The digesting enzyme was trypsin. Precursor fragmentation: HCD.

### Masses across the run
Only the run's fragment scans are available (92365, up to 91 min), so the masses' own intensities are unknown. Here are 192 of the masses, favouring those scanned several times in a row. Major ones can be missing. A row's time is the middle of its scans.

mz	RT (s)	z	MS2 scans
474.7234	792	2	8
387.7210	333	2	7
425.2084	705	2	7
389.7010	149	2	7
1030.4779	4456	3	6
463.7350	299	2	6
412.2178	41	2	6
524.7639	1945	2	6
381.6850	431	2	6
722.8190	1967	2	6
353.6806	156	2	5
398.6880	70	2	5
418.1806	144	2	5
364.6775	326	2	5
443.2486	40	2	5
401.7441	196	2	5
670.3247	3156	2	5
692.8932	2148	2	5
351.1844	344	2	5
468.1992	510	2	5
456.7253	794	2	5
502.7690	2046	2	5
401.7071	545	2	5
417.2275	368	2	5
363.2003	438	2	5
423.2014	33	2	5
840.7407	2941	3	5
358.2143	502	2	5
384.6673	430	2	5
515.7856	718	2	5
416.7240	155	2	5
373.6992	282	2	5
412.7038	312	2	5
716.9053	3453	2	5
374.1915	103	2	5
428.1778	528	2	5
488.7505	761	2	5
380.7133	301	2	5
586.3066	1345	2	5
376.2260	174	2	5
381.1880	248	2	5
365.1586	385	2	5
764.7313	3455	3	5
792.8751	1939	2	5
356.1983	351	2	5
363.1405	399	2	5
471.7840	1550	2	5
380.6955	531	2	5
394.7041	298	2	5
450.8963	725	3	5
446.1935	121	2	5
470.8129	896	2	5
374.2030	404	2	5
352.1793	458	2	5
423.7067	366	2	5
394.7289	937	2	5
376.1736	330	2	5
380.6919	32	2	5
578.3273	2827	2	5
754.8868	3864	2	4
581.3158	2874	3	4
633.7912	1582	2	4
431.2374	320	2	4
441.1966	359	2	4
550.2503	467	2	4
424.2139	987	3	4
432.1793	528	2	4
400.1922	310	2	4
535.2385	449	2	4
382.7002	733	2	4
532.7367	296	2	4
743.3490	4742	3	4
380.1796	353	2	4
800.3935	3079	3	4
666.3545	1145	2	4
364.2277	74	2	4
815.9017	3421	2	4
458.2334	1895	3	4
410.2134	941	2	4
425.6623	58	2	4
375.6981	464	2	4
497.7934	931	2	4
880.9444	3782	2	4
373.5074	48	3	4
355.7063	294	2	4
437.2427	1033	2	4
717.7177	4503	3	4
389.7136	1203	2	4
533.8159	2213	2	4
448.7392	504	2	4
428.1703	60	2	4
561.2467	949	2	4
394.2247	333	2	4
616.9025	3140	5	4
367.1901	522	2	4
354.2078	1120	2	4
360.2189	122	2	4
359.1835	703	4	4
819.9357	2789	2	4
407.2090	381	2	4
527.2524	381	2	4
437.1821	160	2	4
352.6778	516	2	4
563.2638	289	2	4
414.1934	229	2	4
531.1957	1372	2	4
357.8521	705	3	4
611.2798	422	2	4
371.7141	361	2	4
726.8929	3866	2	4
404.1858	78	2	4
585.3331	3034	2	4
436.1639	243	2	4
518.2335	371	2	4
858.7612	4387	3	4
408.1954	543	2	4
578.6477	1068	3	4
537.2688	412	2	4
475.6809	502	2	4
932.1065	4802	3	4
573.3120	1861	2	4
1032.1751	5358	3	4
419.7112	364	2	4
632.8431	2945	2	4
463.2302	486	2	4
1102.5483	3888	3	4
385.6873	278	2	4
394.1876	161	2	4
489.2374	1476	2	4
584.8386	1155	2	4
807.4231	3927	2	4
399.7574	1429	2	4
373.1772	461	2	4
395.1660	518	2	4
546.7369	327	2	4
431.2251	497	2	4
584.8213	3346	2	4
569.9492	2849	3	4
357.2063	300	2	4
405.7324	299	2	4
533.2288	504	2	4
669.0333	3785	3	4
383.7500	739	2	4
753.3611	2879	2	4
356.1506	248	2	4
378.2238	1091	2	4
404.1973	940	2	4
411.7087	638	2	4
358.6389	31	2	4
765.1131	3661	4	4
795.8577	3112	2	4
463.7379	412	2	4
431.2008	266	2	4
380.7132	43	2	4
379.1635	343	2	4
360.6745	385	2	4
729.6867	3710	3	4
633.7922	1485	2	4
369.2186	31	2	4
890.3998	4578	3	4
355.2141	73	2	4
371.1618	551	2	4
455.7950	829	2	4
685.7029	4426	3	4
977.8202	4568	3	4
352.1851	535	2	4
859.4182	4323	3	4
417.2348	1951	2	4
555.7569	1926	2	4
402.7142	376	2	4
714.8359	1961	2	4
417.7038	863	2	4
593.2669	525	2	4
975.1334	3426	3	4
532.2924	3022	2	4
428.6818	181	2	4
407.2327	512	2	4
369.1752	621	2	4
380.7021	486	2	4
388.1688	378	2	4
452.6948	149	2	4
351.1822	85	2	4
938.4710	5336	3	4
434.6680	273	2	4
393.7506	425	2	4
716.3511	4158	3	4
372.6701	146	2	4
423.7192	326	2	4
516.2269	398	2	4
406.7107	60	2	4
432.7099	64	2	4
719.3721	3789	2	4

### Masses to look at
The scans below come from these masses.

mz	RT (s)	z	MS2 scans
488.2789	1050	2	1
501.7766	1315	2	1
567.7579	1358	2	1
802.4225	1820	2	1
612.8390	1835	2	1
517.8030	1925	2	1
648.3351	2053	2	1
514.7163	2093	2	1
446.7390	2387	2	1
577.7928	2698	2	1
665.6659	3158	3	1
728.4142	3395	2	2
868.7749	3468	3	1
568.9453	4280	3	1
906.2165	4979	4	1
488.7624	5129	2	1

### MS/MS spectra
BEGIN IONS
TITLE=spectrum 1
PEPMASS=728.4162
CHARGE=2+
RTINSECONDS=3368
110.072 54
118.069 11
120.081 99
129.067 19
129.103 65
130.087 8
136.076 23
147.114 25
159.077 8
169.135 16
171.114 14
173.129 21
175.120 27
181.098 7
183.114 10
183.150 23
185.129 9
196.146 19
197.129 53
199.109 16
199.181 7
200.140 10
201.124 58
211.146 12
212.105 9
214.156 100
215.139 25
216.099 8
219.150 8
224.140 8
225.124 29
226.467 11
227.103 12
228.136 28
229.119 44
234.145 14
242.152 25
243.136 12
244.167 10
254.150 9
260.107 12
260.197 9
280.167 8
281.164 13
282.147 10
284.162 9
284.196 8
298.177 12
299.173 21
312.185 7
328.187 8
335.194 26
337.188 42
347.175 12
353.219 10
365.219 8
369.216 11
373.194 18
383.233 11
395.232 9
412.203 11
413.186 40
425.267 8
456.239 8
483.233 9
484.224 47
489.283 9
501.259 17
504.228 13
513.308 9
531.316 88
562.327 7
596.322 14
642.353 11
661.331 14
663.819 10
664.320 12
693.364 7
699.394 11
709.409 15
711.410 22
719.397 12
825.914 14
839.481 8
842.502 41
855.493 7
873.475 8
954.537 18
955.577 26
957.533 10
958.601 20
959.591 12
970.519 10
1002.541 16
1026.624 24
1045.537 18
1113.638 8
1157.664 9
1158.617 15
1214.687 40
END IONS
Sequence: QIGMALLPTPVTSK - 99%
Marked peaks:
mz,ion
147.114,y1
234.145,y2
335.194,y3
531.316,y5
842.502,y8
1026.624,y10
1157.664,y11
1214.687,y12
242.152,b2
299.173,b3
129.103,y1-H2O
130.087,y1-NH3
513.308,y5-H2O
711.410,y7-H2O
224.140,b2-H2O
225.124,b2-NH3
281.164,b3-H2O
282.147,b3-NH3
412.203,b4-H2O
413.186,b4-NH3
484.224,b5-NH3
596.322,b6-H2O
709.409,b7-H2O
214.156,a2
260.107,int(GMA)
280.167,int(TPV-H2O)
298.177,int(TPV)
373.194,int(IGMA)
395.232,int(PTPV)

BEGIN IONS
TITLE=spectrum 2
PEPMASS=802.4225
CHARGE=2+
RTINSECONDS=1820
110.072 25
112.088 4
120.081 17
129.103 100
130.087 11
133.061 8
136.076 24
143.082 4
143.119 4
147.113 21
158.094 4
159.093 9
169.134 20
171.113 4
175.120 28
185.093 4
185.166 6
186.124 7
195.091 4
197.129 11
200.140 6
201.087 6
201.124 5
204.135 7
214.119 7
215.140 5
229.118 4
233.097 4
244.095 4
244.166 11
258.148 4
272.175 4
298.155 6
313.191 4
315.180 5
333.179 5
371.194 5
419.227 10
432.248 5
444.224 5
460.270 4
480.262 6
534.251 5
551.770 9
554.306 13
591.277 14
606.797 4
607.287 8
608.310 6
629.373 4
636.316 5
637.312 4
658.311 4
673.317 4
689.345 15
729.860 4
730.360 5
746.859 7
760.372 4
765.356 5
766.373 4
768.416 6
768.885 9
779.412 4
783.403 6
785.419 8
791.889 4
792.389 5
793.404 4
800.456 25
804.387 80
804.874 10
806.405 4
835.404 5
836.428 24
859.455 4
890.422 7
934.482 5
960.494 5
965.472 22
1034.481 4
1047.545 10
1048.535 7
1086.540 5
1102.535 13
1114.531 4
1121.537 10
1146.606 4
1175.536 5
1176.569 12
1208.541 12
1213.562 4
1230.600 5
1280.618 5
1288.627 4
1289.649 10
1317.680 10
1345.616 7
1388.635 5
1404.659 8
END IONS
Sequence: KWIESTGIEQVGEK - 99%
Marked peaks:
mz,ion
147.113,y1
333.179,y3
432.248,y4
689.345,y6
859.455,y8
960.494,y9
1047.545,y10
1176.569,y11
1289.649,y12
315.180,b2
129.103,y1-H2O
130.087,y1-NH3
258.148,y2-H2O
785.419,y7-NH3
636.316,y12-H2O++
729.860,y13-NH3++
298.155,b2-NH3
793.404,precursor-H2O++
159.093,imm W
730.360,y13-NH3++ isotope

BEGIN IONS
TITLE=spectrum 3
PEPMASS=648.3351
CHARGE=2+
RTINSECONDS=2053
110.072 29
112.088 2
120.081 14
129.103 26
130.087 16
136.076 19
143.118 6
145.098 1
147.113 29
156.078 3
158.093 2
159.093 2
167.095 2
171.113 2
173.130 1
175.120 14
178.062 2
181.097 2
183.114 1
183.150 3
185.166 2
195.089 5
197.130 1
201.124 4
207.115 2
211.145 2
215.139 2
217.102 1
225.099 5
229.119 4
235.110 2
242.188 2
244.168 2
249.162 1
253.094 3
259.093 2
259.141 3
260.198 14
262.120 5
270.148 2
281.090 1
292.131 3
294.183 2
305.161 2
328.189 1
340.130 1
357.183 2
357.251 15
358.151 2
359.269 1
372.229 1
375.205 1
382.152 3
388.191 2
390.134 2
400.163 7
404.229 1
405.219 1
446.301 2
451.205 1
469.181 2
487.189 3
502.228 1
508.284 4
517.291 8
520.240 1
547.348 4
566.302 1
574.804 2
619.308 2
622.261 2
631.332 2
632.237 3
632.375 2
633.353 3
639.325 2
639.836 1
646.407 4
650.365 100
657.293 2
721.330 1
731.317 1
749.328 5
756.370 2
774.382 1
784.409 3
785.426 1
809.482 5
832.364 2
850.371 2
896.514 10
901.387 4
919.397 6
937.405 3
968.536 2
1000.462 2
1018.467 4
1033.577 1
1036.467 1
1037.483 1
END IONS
Sequence: FDHSYVTSVLK - 99%
Marked peaks:
mz,ion
147.113,y1
260.198,y2
359.269,y3
446.301,y4
547.348,y5
646.407,y6
809.482,y7
896.514,y8
1033.577,y9
517.291,y9++
574.804,y10++
400.163,b3
487.189,b4
749.328,b6
850.371,b7
937.405,b8
1036.467,b9
129.103,y1-H2O
130.087,y1-NH3
242.188,y2-H2O
508.284,y9-H2O++
382.152,b3-H2O
469.181,b4-H2O
731.317,b6-H2O
832.364,b7-H2O
919.397,b8-H2O
1018.467,b9-H2O
235.110,a2
721.330,a6
639.325,precursor-H2O++
173.130,int(VT-CO)
183.114,int(VT-H2O)
201.124,int(VT)
225.099,int(HS)
253.094,int(DH)
340.130,int(DHS)
110.072,imm H
120.081,imm F
136.076,imm Y

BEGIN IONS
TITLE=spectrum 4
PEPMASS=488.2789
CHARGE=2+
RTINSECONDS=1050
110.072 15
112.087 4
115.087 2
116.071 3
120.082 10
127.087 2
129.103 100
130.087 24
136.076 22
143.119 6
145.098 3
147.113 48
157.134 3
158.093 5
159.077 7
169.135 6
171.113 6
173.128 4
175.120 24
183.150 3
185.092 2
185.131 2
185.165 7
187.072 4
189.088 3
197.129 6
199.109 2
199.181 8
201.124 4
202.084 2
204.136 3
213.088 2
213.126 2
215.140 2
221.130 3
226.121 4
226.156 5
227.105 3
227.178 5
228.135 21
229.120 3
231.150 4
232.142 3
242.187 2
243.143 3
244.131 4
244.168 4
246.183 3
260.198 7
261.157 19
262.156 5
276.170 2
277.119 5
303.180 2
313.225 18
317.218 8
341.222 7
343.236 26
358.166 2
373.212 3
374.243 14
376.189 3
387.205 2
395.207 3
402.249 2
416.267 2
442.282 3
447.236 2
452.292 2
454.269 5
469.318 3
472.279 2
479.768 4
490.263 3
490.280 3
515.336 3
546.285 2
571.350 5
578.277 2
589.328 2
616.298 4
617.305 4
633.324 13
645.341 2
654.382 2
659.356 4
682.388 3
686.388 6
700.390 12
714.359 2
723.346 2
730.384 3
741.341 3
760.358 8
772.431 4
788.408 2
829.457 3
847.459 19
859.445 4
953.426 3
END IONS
Sequence: KFEVEPVK - 99%
Marked peaks:
mz,ion
147.113,y1
246.183,y2
343.236,y3
472.279,y4
571.350,y5
700.390,y6
847.459,y7
276.170,b2
633.324,b5
730.384,b6
829.457,b7
129.103,y1-H2O
130.087,y1-NH3
454.269,y4-H2O
682.388,y6-H2O
387.205,b3-H2O
244.131,b4-NH3++
616.298,b5-NH3
479.768,precursor-NH3++
376.189,int(FEV)
120.082,imm F

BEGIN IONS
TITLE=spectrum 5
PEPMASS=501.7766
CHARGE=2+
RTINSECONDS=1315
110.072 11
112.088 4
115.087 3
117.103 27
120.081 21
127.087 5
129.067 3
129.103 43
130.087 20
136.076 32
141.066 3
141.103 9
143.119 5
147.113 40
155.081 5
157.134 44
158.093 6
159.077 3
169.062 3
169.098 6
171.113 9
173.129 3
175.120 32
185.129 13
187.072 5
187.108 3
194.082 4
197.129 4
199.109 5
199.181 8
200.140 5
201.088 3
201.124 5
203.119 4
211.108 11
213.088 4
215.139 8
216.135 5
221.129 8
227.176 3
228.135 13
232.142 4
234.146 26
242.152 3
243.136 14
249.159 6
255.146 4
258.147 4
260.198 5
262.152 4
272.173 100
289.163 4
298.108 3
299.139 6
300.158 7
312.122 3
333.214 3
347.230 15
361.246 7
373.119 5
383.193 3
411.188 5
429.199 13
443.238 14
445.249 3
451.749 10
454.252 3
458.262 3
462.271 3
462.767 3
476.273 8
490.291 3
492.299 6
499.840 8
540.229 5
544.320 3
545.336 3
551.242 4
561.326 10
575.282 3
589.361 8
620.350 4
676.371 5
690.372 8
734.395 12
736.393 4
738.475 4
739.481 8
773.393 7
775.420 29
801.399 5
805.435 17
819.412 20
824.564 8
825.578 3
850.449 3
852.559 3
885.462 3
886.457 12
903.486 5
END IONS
Sequence: VQGELEISK - 99%
Marked peaks:
mz,ion
147.113,y1
234.146,y2
347.230,y3
476.273,y4
589.361,y5
775.420,y7
903.486,y8
228.135,b2
129.103,y1-H2O
130.087,y1-NH3
216.135,y2-H2O
458.262,y4-H2O
886.457,y8-NH3
443.238,y8-H2O++
211.108,b2-NH3
200.140,a2
300.158,int(GEL)
429.199,int(GELE)

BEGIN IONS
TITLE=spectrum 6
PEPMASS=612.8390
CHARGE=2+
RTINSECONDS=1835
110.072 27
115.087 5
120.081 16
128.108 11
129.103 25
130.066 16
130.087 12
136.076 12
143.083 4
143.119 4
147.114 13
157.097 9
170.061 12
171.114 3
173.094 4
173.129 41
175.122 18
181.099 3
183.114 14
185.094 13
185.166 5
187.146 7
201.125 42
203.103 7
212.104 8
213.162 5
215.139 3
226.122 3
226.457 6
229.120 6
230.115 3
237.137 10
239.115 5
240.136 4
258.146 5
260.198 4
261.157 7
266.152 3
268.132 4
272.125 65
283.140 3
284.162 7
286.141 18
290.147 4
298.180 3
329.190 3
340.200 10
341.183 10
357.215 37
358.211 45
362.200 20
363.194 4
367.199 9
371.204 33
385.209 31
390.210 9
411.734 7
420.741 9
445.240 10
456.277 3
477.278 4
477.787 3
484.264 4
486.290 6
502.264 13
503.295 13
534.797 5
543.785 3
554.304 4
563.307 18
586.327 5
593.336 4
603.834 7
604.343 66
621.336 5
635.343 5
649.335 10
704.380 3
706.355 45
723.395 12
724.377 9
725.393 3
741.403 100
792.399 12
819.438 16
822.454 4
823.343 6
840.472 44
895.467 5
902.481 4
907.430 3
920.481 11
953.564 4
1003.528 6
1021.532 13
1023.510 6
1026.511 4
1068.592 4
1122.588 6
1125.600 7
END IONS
Sequence: VGDIVHTLTNR - 99%
Marked peaks:
mz,ion
175.122,y1
390.210,y3
503.295,y4
604.343,y5
741.403,y6
371.204,y6++
840.472,y7
420.741,y7++
953.564,y8
477.278,y8++
1068.592,y9
534.797,y9++
1125.600,y10
563.307,y10++
157.097,b2
272.125,b3
385.209,b4
621.336,b6
586.327,y5-H2O
723.395,y6-H2O
724.377,y6-NH3
362.200,y6-H2O++
822.454,y7-H2O
411.734,y7-H2O++
554.304,y10-H2O++
367.199,b4-H2O
704.380,b7-H2O
129.103,a2
357.215,a4
603.834,precursor-H2O++
185.166,int(IV-CO)
187.146,int(TL-CO)
213.162,int(IV)
215.139,int(TL)
229.120,int(DI)
237.137,int(VH)
239.115,int(HT)
286.141,int(GDI)
110.072,imm H
Apparently also in the isolation window: VTTTIGFGSPNK (2+, m/z 611.33): y1 147.114, b2 201.125, y2 261.157, y3 358.211, y4 445.240, y5 502.264, y6 649.335, y7 706.355, y8 819.438, y9 920.481, y10 1021.532, y11 1122.588

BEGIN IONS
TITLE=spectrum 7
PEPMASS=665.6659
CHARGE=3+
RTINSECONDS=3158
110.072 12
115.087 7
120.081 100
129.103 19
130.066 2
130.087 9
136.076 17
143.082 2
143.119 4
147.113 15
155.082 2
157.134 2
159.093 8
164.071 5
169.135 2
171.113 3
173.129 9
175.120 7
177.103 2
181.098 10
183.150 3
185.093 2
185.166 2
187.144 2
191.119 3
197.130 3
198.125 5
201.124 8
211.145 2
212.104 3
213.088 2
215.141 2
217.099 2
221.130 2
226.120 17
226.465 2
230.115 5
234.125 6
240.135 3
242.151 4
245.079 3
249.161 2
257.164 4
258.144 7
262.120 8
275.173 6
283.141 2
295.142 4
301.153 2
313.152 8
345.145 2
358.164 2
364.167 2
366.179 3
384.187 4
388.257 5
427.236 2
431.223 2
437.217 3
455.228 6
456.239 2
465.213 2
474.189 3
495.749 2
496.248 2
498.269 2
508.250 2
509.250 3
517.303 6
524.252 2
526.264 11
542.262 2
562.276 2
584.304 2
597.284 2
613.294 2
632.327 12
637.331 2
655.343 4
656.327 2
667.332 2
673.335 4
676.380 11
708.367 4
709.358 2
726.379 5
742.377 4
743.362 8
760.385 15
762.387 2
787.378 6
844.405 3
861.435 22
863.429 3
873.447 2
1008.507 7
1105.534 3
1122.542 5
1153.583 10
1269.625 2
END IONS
Sequence: LSPQSAAAFNFTQDELQK - 99%
Marked peaks:
mz,ion
147.113,y1
275.173,y2
388.257,y3
517.303,y4
632.327,y5
760.385,y6
861.435,y7
431.223,y7++
1008.507,y8
1122.542,y9
1269.625,y10
201.124,b2
584.304,b6
655.343,b7
726.379,b8
873.447,b9
129.103,y1-H2O
130.087,y1-NH3
257.164,y2-H2O
258.144,y2-NH3
742.377,y6-H2O
743.362,y6-NH3
844.405,y7-NH3
495.749,y8-H2O++
1105.534,y9-NH3
496.248,b5-NH3
637.331,b7-H2O
708.367,b8-H2O
709.358,b8-NH3
173.129,a2
115.087,int(AA-CO)
143.082,int(AA)
185.093,int(SP)
198.125,int(PQ-CO)
212.104,int(TQ-H2O)
226.120,int(PQ)
230.115,int(TQ)
234.125,int(FN-CO)
242.151,int(LQ)
245.079,int(DE)
262.120,int(FN)
295.142,int(SPQ-H2O)
301.153,int(SAAA)
313.152,int(SPQ)
345.145,int(TQD)
358.164,int(DEL)
384.187,int(PQSA)
455.228,int(PQSAA)
526.264,int(PQSAAA)
120.081,imm F

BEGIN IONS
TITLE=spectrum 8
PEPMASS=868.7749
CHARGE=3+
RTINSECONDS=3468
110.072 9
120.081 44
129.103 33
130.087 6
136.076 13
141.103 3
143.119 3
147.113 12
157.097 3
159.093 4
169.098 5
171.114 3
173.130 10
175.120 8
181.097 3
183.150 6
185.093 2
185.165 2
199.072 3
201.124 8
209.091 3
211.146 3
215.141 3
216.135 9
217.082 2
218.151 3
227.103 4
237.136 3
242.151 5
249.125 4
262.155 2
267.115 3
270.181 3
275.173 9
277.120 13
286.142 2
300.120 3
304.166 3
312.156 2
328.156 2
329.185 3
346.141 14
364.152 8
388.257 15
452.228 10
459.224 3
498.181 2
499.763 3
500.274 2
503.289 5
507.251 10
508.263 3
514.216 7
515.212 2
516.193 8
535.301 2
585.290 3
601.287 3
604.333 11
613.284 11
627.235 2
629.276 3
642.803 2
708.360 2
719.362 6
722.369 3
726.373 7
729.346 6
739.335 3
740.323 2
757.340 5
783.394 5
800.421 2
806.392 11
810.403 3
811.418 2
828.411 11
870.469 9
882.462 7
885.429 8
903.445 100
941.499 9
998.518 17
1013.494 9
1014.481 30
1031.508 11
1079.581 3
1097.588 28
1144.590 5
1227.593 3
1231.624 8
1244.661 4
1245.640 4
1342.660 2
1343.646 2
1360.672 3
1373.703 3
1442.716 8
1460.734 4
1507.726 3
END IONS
Sequence: SKPETGEVIGVFESIQPSDTDLGAK - 99%
Marked peaks:
mz,ion
147.113,y1
218.151,y2
275.173,y3
388.257,y4
503.289,y5
604.333,y6
719.362,y7
806.392,y8
903.445,y9
452.228,y9++
1031.508,y10
1144.590,y11
1231.624,y12
1360.672,y13
1507.726,y14
216.135,b2
157.097,b3++
729.346,b7
828.411,b8
941.499,b9
998.518,b10
499.763,b10++
1097.588,b11
1244.661,b12
1373.703,b13
1460.734,b14
129.103,y1-H2O
130.087,y1-NH3
201.124,y2-NH3
885.429,y9-H2O
1013.494,y10-H2O
1014.481,y10-NH3
507.251,y10-H2O++
1342.660,y13-H2O
1343.646,y13-NH3
810.403,b8-H2O
1079.581,b11-H2O
1442.716,b14-H2O
800.421,a8
143.119,int(IG-CO)
171.114,int(IG)
185.093,int(PS)
199.072,int(ES-H2O)
209.091,int(PE-H2O)
217.082,int(ES)
227.103,int(PE)
242.151,int(IQ)
249.125,int(FE-CO)
270.181,int(VIG)
277.120,int(FE)
286.142,int(GEV)
300.120,int(PSD)
304.166,int(GVF)
329.185,int(SIQ)
346.141,int(FES-H2O)
364.152,int(FES)
514.216,int(PETGE)
516.193,int(PSDTD)
613.284,int(PETGEV)
120.081,imm F

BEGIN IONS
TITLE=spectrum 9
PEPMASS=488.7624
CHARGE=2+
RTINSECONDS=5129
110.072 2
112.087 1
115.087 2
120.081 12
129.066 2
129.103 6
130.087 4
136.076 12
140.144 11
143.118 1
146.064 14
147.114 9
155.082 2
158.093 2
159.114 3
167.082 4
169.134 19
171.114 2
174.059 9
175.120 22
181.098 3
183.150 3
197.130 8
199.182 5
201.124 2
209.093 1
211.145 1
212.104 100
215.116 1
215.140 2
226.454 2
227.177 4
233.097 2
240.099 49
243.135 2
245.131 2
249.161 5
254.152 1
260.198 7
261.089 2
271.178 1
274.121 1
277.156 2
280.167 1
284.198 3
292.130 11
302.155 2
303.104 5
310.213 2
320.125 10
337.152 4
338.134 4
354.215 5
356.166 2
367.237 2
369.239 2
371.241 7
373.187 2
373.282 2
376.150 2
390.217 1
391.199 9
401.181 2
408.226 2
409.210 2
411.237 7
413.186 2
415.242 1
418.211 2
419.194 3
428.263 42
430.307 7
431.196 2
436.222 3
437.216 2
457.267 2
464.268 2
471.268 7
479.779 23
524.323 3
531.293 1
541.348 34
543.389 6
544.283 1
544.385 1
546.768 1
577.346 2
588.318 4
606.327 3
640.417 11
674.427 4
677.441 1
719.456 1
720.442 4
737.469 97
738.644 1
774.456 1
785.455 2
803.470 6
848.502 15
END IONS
Sequence: [Acetyl]-MEMLGLLK - 90%
Marked peaks:
mz,ion
147.114,y1
260.198,y2
373.282,y3
430.307,y4
543.389,y5
674.427,y6
803.470,y7
174.059,b1
303.104,b2
129.103,y1-H2O
130.087,y1-NH3
785.455,y7-H2O
146.064,a1

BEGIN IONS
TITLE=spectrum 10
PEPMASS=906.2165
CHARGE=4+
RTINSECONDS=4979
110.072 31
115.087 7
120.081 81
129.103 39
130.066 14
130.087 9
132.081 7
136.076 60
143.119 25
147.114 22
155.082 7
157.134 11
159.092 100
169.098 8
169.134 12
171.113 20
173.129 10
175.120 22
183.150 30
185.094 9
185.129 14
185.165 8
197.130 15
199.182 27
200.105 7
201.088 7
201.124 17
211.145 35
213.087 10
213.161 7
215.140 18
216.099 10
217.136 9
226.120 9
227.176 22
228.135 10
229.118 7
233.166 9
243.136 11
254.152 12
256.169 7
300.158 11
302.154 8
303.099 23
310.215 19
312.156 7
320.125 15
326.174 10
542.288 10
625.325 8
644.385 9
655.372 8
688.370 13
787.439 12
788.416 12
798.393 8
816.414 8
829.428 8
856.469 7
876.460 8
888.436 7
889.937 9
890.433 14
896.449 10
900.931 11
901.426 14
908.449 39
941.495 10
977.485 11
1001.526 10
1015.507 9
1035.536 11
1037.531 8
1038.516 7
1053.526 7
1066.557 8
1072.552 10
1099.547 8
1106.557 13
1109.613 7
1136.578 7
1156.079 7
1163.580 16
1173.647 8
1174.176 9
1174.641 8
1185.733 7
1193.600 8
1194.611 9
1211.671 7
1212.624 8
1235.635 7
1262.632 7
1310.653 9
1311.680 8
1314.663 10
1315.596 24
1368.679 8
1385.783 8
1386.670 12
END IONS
Sequence: LLEEGISQAAAEVVTVVRPPKDEEDIIVGDEWD - 90%
Marked peaks:
mz,ion
320.125,y2
1106.557,y19++
1156.079,y20++
227.176,b2
542.288,b5
655.372,b6
941.495,b9
1212.624,b12
1311.680,b13
1163.580,b32+++
1066.557,b11-NH3
1194.611,b12-H2O
199.182,a2
159.092,imm W

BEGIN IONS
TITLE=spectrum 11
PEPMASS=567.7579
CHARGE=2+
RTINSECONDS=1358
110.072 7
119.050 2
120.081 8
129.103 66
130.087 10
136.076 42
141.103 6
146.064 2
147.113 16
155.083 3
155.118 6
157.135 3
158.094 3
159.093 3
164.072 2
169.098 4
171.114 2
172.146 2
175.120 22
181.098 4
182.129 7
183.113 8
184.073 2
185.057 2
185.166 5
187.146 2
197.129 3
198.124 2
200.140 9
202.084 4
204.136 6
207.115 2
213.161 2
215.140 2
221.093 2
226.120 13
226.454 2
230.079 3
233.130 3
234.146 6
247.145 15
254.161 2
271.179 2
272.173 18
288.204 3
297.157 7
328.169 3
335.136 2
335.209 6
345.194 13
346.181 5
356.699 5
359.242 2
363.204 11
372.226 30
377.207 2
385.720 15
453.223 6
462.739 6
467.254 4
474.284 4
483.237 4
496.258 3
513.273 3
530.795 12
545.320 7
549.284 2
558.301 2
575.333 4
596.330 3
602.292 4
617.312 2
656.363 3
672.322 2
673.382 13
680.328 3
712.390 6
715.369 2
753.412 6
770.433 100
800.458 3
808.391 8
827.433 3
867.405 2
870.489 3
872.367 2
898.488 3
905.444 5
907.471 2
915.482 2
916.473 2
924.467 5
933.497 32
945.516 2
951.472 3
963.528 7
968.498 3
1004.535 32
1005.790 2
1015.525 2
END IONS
Sequence: NDPGASIDSMK - 90%
Marked peaks:
mz,ion
147.113,y1
297.157,y5++
680.328,y6
808.391,y8
905.444,y9
453.223,y9++
230.079,b2
129.103,y1-H2O
130.087,y1-NH3
202.084,a2
Apparently also in the isolation window: KAYPQAWIR (2+, m/z 566.82): y1 175.120, b2 200.140, y2 288.204, b3 363.204, y3 474.284, y4 545.320, y5 673.382, y6 770.433, y7 933.497, y8 1004.535

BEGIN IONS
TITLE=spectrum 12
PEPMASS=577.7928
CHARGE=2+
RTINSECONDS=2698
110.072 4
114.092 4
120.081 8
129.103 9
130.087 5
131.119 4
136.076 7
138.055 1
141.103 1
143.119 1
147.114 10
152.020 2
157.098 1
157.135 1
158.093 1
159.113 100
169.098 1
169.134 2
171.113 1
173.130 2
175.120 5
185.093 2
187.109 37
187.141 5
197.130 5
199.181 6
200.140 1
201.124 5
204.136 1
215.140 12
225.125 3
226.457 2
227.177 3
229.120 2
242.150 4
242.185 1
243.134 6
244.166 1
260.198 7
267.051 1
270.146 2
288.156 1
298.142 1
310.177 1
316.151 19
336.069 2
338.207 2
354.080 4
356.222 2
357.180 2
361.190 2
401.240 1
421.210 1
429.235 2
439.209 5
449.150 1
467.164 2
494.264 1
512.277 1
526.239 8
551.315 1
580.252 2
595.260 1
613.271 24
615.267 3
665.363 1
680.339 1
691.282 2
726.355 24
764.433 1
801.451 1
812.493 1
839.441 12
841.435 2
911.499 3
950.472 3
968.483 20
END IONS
Sequence: unidentified

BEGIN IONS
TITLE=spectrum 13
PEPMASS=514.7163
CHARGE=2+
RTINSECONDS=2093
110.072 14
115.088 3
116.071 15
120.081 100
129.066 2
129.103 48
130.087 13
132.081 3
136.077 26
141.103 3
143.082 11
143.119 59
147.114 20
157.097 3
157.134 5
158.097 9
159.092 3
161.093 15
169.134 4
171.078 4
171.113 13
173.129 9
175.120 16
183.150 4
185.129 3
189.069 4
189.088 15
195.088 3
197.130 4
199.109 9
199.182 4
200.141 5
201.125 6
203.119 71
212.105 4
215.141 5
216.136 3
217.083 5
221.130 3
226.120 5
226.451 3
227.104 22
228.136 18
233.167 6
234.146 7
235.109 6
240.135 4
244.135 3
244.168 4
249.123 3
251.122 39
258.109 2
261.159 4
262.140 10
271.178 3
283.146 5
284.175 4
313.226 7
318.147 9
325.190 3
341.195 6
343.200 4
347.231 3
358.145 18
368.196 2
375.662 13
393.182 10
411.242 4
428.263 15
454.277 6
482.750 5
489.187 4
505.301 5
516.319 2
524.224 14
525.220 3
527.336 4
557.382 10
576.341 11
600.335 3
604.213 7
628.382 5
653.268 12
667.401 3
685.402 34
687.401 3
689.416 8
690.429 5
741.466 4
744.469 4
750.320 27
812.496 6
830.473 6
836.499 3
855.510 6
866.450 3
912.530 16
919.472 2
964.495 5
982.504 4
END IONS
Sequence: FMPEMMDK - 99%
Marked peaks:
mz,ion
147.114,y1
262.140,y2
393.182,y3
524.224,y4
653.268,y5
750.320,y6
375.662,y6++
129.103,y1-H2O
130.087,y1-NH3
251.122,a2
358.145,int(MPE)
489.187,int(MPEM)
604.213,int(PEMMD)
120.081,imm F

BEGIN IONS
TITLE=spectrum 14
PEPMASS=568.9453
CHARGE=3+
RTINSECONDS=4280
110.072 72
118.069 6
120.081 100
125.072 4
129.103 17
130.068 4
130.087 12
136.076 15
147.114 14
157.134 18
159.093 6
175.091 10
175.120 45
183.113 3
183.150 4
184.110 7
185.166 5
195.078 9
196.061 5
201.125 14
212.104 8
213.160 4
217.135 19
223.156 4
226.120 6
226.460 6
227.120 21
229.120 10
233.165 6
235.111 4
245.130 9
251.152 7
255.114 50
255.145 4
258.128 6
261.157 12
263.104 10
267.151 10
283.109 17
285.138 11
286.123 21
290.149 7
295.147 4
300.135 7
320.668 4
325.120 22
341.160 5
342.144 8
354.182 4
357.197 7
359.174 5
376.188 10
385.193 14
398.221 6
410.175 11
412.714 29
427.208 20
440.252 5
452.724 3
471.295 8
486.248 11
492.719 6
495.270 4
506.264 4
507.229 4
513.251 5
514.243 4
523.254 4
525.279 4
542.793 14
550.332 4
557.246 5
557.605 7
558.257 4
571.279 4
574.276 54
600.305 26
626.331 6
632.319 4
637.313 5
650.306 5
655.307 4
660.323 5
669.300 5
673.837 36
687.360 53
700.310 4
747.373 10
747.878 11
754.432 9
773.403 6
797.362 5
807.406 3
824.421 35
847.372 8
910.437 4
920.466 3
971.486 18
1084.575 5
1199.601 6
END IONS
Sequence: NPFFDLFHLFHDR - 99%
Marked peaks:
mz,ion
175.120,y1
290.149,y2
427.208,y3
574.276,y4
687.360,y5
824.421,y6
412.714,y6++
971.486,y7
486.248,y7++
1084.575,y8
542.793,y8++
1199.601,y9
600.305,y9++
673.837,y10++
747.373,y11++
212.104,b2
359.174,b3
557.246,y4-NH3
195.078,b2-NH3
341.160,b3-H2O
342.144,b3-NH3
184.110,a2
201.125,int(DL-CO)
217.135,int(PF-CO)
223.156,int(HL-CO)
229.120,int(DL)
235.111,int(FD-CO)
245.130,int(PF)
251.152,int(HL)
263.104,int(FD)
267.151,int(FF-CO)
285.138,int(FH)
295.147,int(FF)
376.188,int(FDL)
398.221,int(LFH)
410.175,int(FFD)
507.229,int(PFFD)
513.251,int(DLFH)
523.254,int(FFDL)
110.072,imm H
120.081,imm F
747.878,y11++ isotope

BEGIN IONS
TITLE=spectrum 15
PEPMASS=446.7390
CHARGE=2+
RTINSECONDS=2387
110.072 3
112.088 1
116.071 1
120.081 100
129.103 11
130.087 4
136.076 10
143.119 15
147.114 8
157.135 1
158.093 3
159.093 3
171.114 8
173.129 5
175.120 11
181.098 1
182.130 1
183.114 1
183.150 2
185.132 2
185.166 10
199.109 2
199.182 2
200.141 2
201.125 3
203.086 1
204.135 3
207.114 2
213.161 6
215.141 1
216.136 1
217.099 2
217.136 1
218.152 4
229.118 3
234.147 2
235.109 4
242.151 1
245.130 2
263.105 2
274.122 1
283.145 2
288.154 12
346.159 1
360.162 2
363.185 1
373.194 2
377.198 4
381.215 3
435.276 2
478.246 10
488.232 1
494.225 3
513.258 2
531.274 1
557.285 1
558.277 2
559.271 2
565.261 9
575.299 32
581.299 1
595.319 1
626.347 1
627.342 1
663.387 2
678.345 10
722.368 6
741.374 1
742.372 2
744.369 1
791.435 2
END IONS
Sequence: GLFPTMAR - 95%
Marked peaks:
mz,ion
175.120,y1
377.198,y3
478.246,y4
575.299,y5
288.154,y5++
722.368,y6
171.114,b2
158.093,y1-NH3
557.285,y5-H2O
558.277,y5-NH3
143.119,a2
181.098,int(PT-H2O)
199.109,int(PT)
203.086,int(MA)
217.136,int(FP-CO)
245.130,int(FP)
112.088,imm R-NH3
120.081,imm F

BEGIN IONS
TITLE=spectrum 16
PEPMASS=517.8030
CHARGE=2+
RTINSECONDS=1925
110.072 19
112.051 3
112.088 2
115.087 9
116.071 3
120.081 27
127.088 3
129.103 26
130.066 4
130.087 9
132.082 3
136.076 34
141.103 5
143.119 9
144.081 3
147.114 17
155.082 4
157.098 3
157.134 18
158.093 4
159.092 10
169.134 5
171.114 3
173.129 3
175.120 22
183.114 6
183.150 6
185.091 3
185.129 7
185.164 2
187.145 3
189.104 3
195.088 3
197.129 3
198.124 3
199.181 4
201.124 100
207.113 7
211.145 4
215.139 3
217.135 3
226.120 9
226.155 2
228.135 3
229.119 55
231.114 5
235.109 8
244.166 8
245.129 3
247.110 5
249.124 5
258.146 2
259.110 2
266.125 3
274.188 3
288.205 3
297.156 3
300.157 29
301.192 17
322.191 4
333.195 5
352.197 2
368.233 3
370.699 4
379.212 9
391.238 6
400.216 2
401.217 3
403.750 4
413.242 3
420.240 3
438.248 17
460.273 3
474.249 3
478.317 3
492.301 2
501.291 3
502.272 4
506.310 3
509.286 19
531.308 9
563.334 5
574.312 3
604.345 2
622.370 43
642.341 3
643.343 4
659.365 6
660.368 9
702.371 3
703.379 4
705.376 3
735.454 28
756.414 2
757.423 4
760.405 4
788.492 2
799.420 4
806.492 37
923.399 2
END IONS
Sequence: DLAILAHGPK - 99%
Marked peaks:
mz,ion
147.114,y1
244.166,y2
301.192,y3
438.248,y4
509.286,y5
622.370,y6
735.454,y7
368.233,y7++
806.492,y8
403.750,y8++
229.119,b2
300.157,b3
413.242,b4
129.103,y1-H2O
130.087,y1-NH3
226.155,y2-H2O
420.240,y4-H2O
201.124,a2
127.088,int(GP-CO)
155.082,int(GP)
157.134,int(LA-CO)
185.129,int(LA)
195.088,int(HG)
266.125,int(AHG)
322.191,int(LAH)
379.212,int(LAHG)
110.072,imm H

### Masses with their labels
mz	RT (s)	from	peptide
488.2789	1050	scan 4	KFEVEPVK
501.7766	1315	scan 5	VQGELEISK
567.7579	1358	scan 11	NDPGASIDSMK
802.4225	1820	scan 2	KWIESTGIEQVGEK
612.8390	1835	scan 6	VGDIVHTLTNR
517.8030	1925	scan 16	DLAILAHGPK
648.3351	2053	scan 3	FDHSYVTSVLK
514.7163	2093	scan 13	FMPEMMDK
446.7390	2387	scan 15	GLFPTMAR
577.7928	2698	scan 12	unknown
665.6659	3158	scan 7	LSPQSAAAFNFTQDELQK
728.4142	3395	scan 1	QIGMALLPTPVTSK
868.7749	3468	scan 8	SKPETGEVIGVFESIQPSDTDLGAK
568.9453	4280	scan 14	NPFFDLFHLFHDR
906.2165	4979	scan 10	LLEEGISQAAAEVVTVVRPPKDEEDIIVGDEWD
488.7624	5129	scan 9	[Acetyl]-MEMLGLLK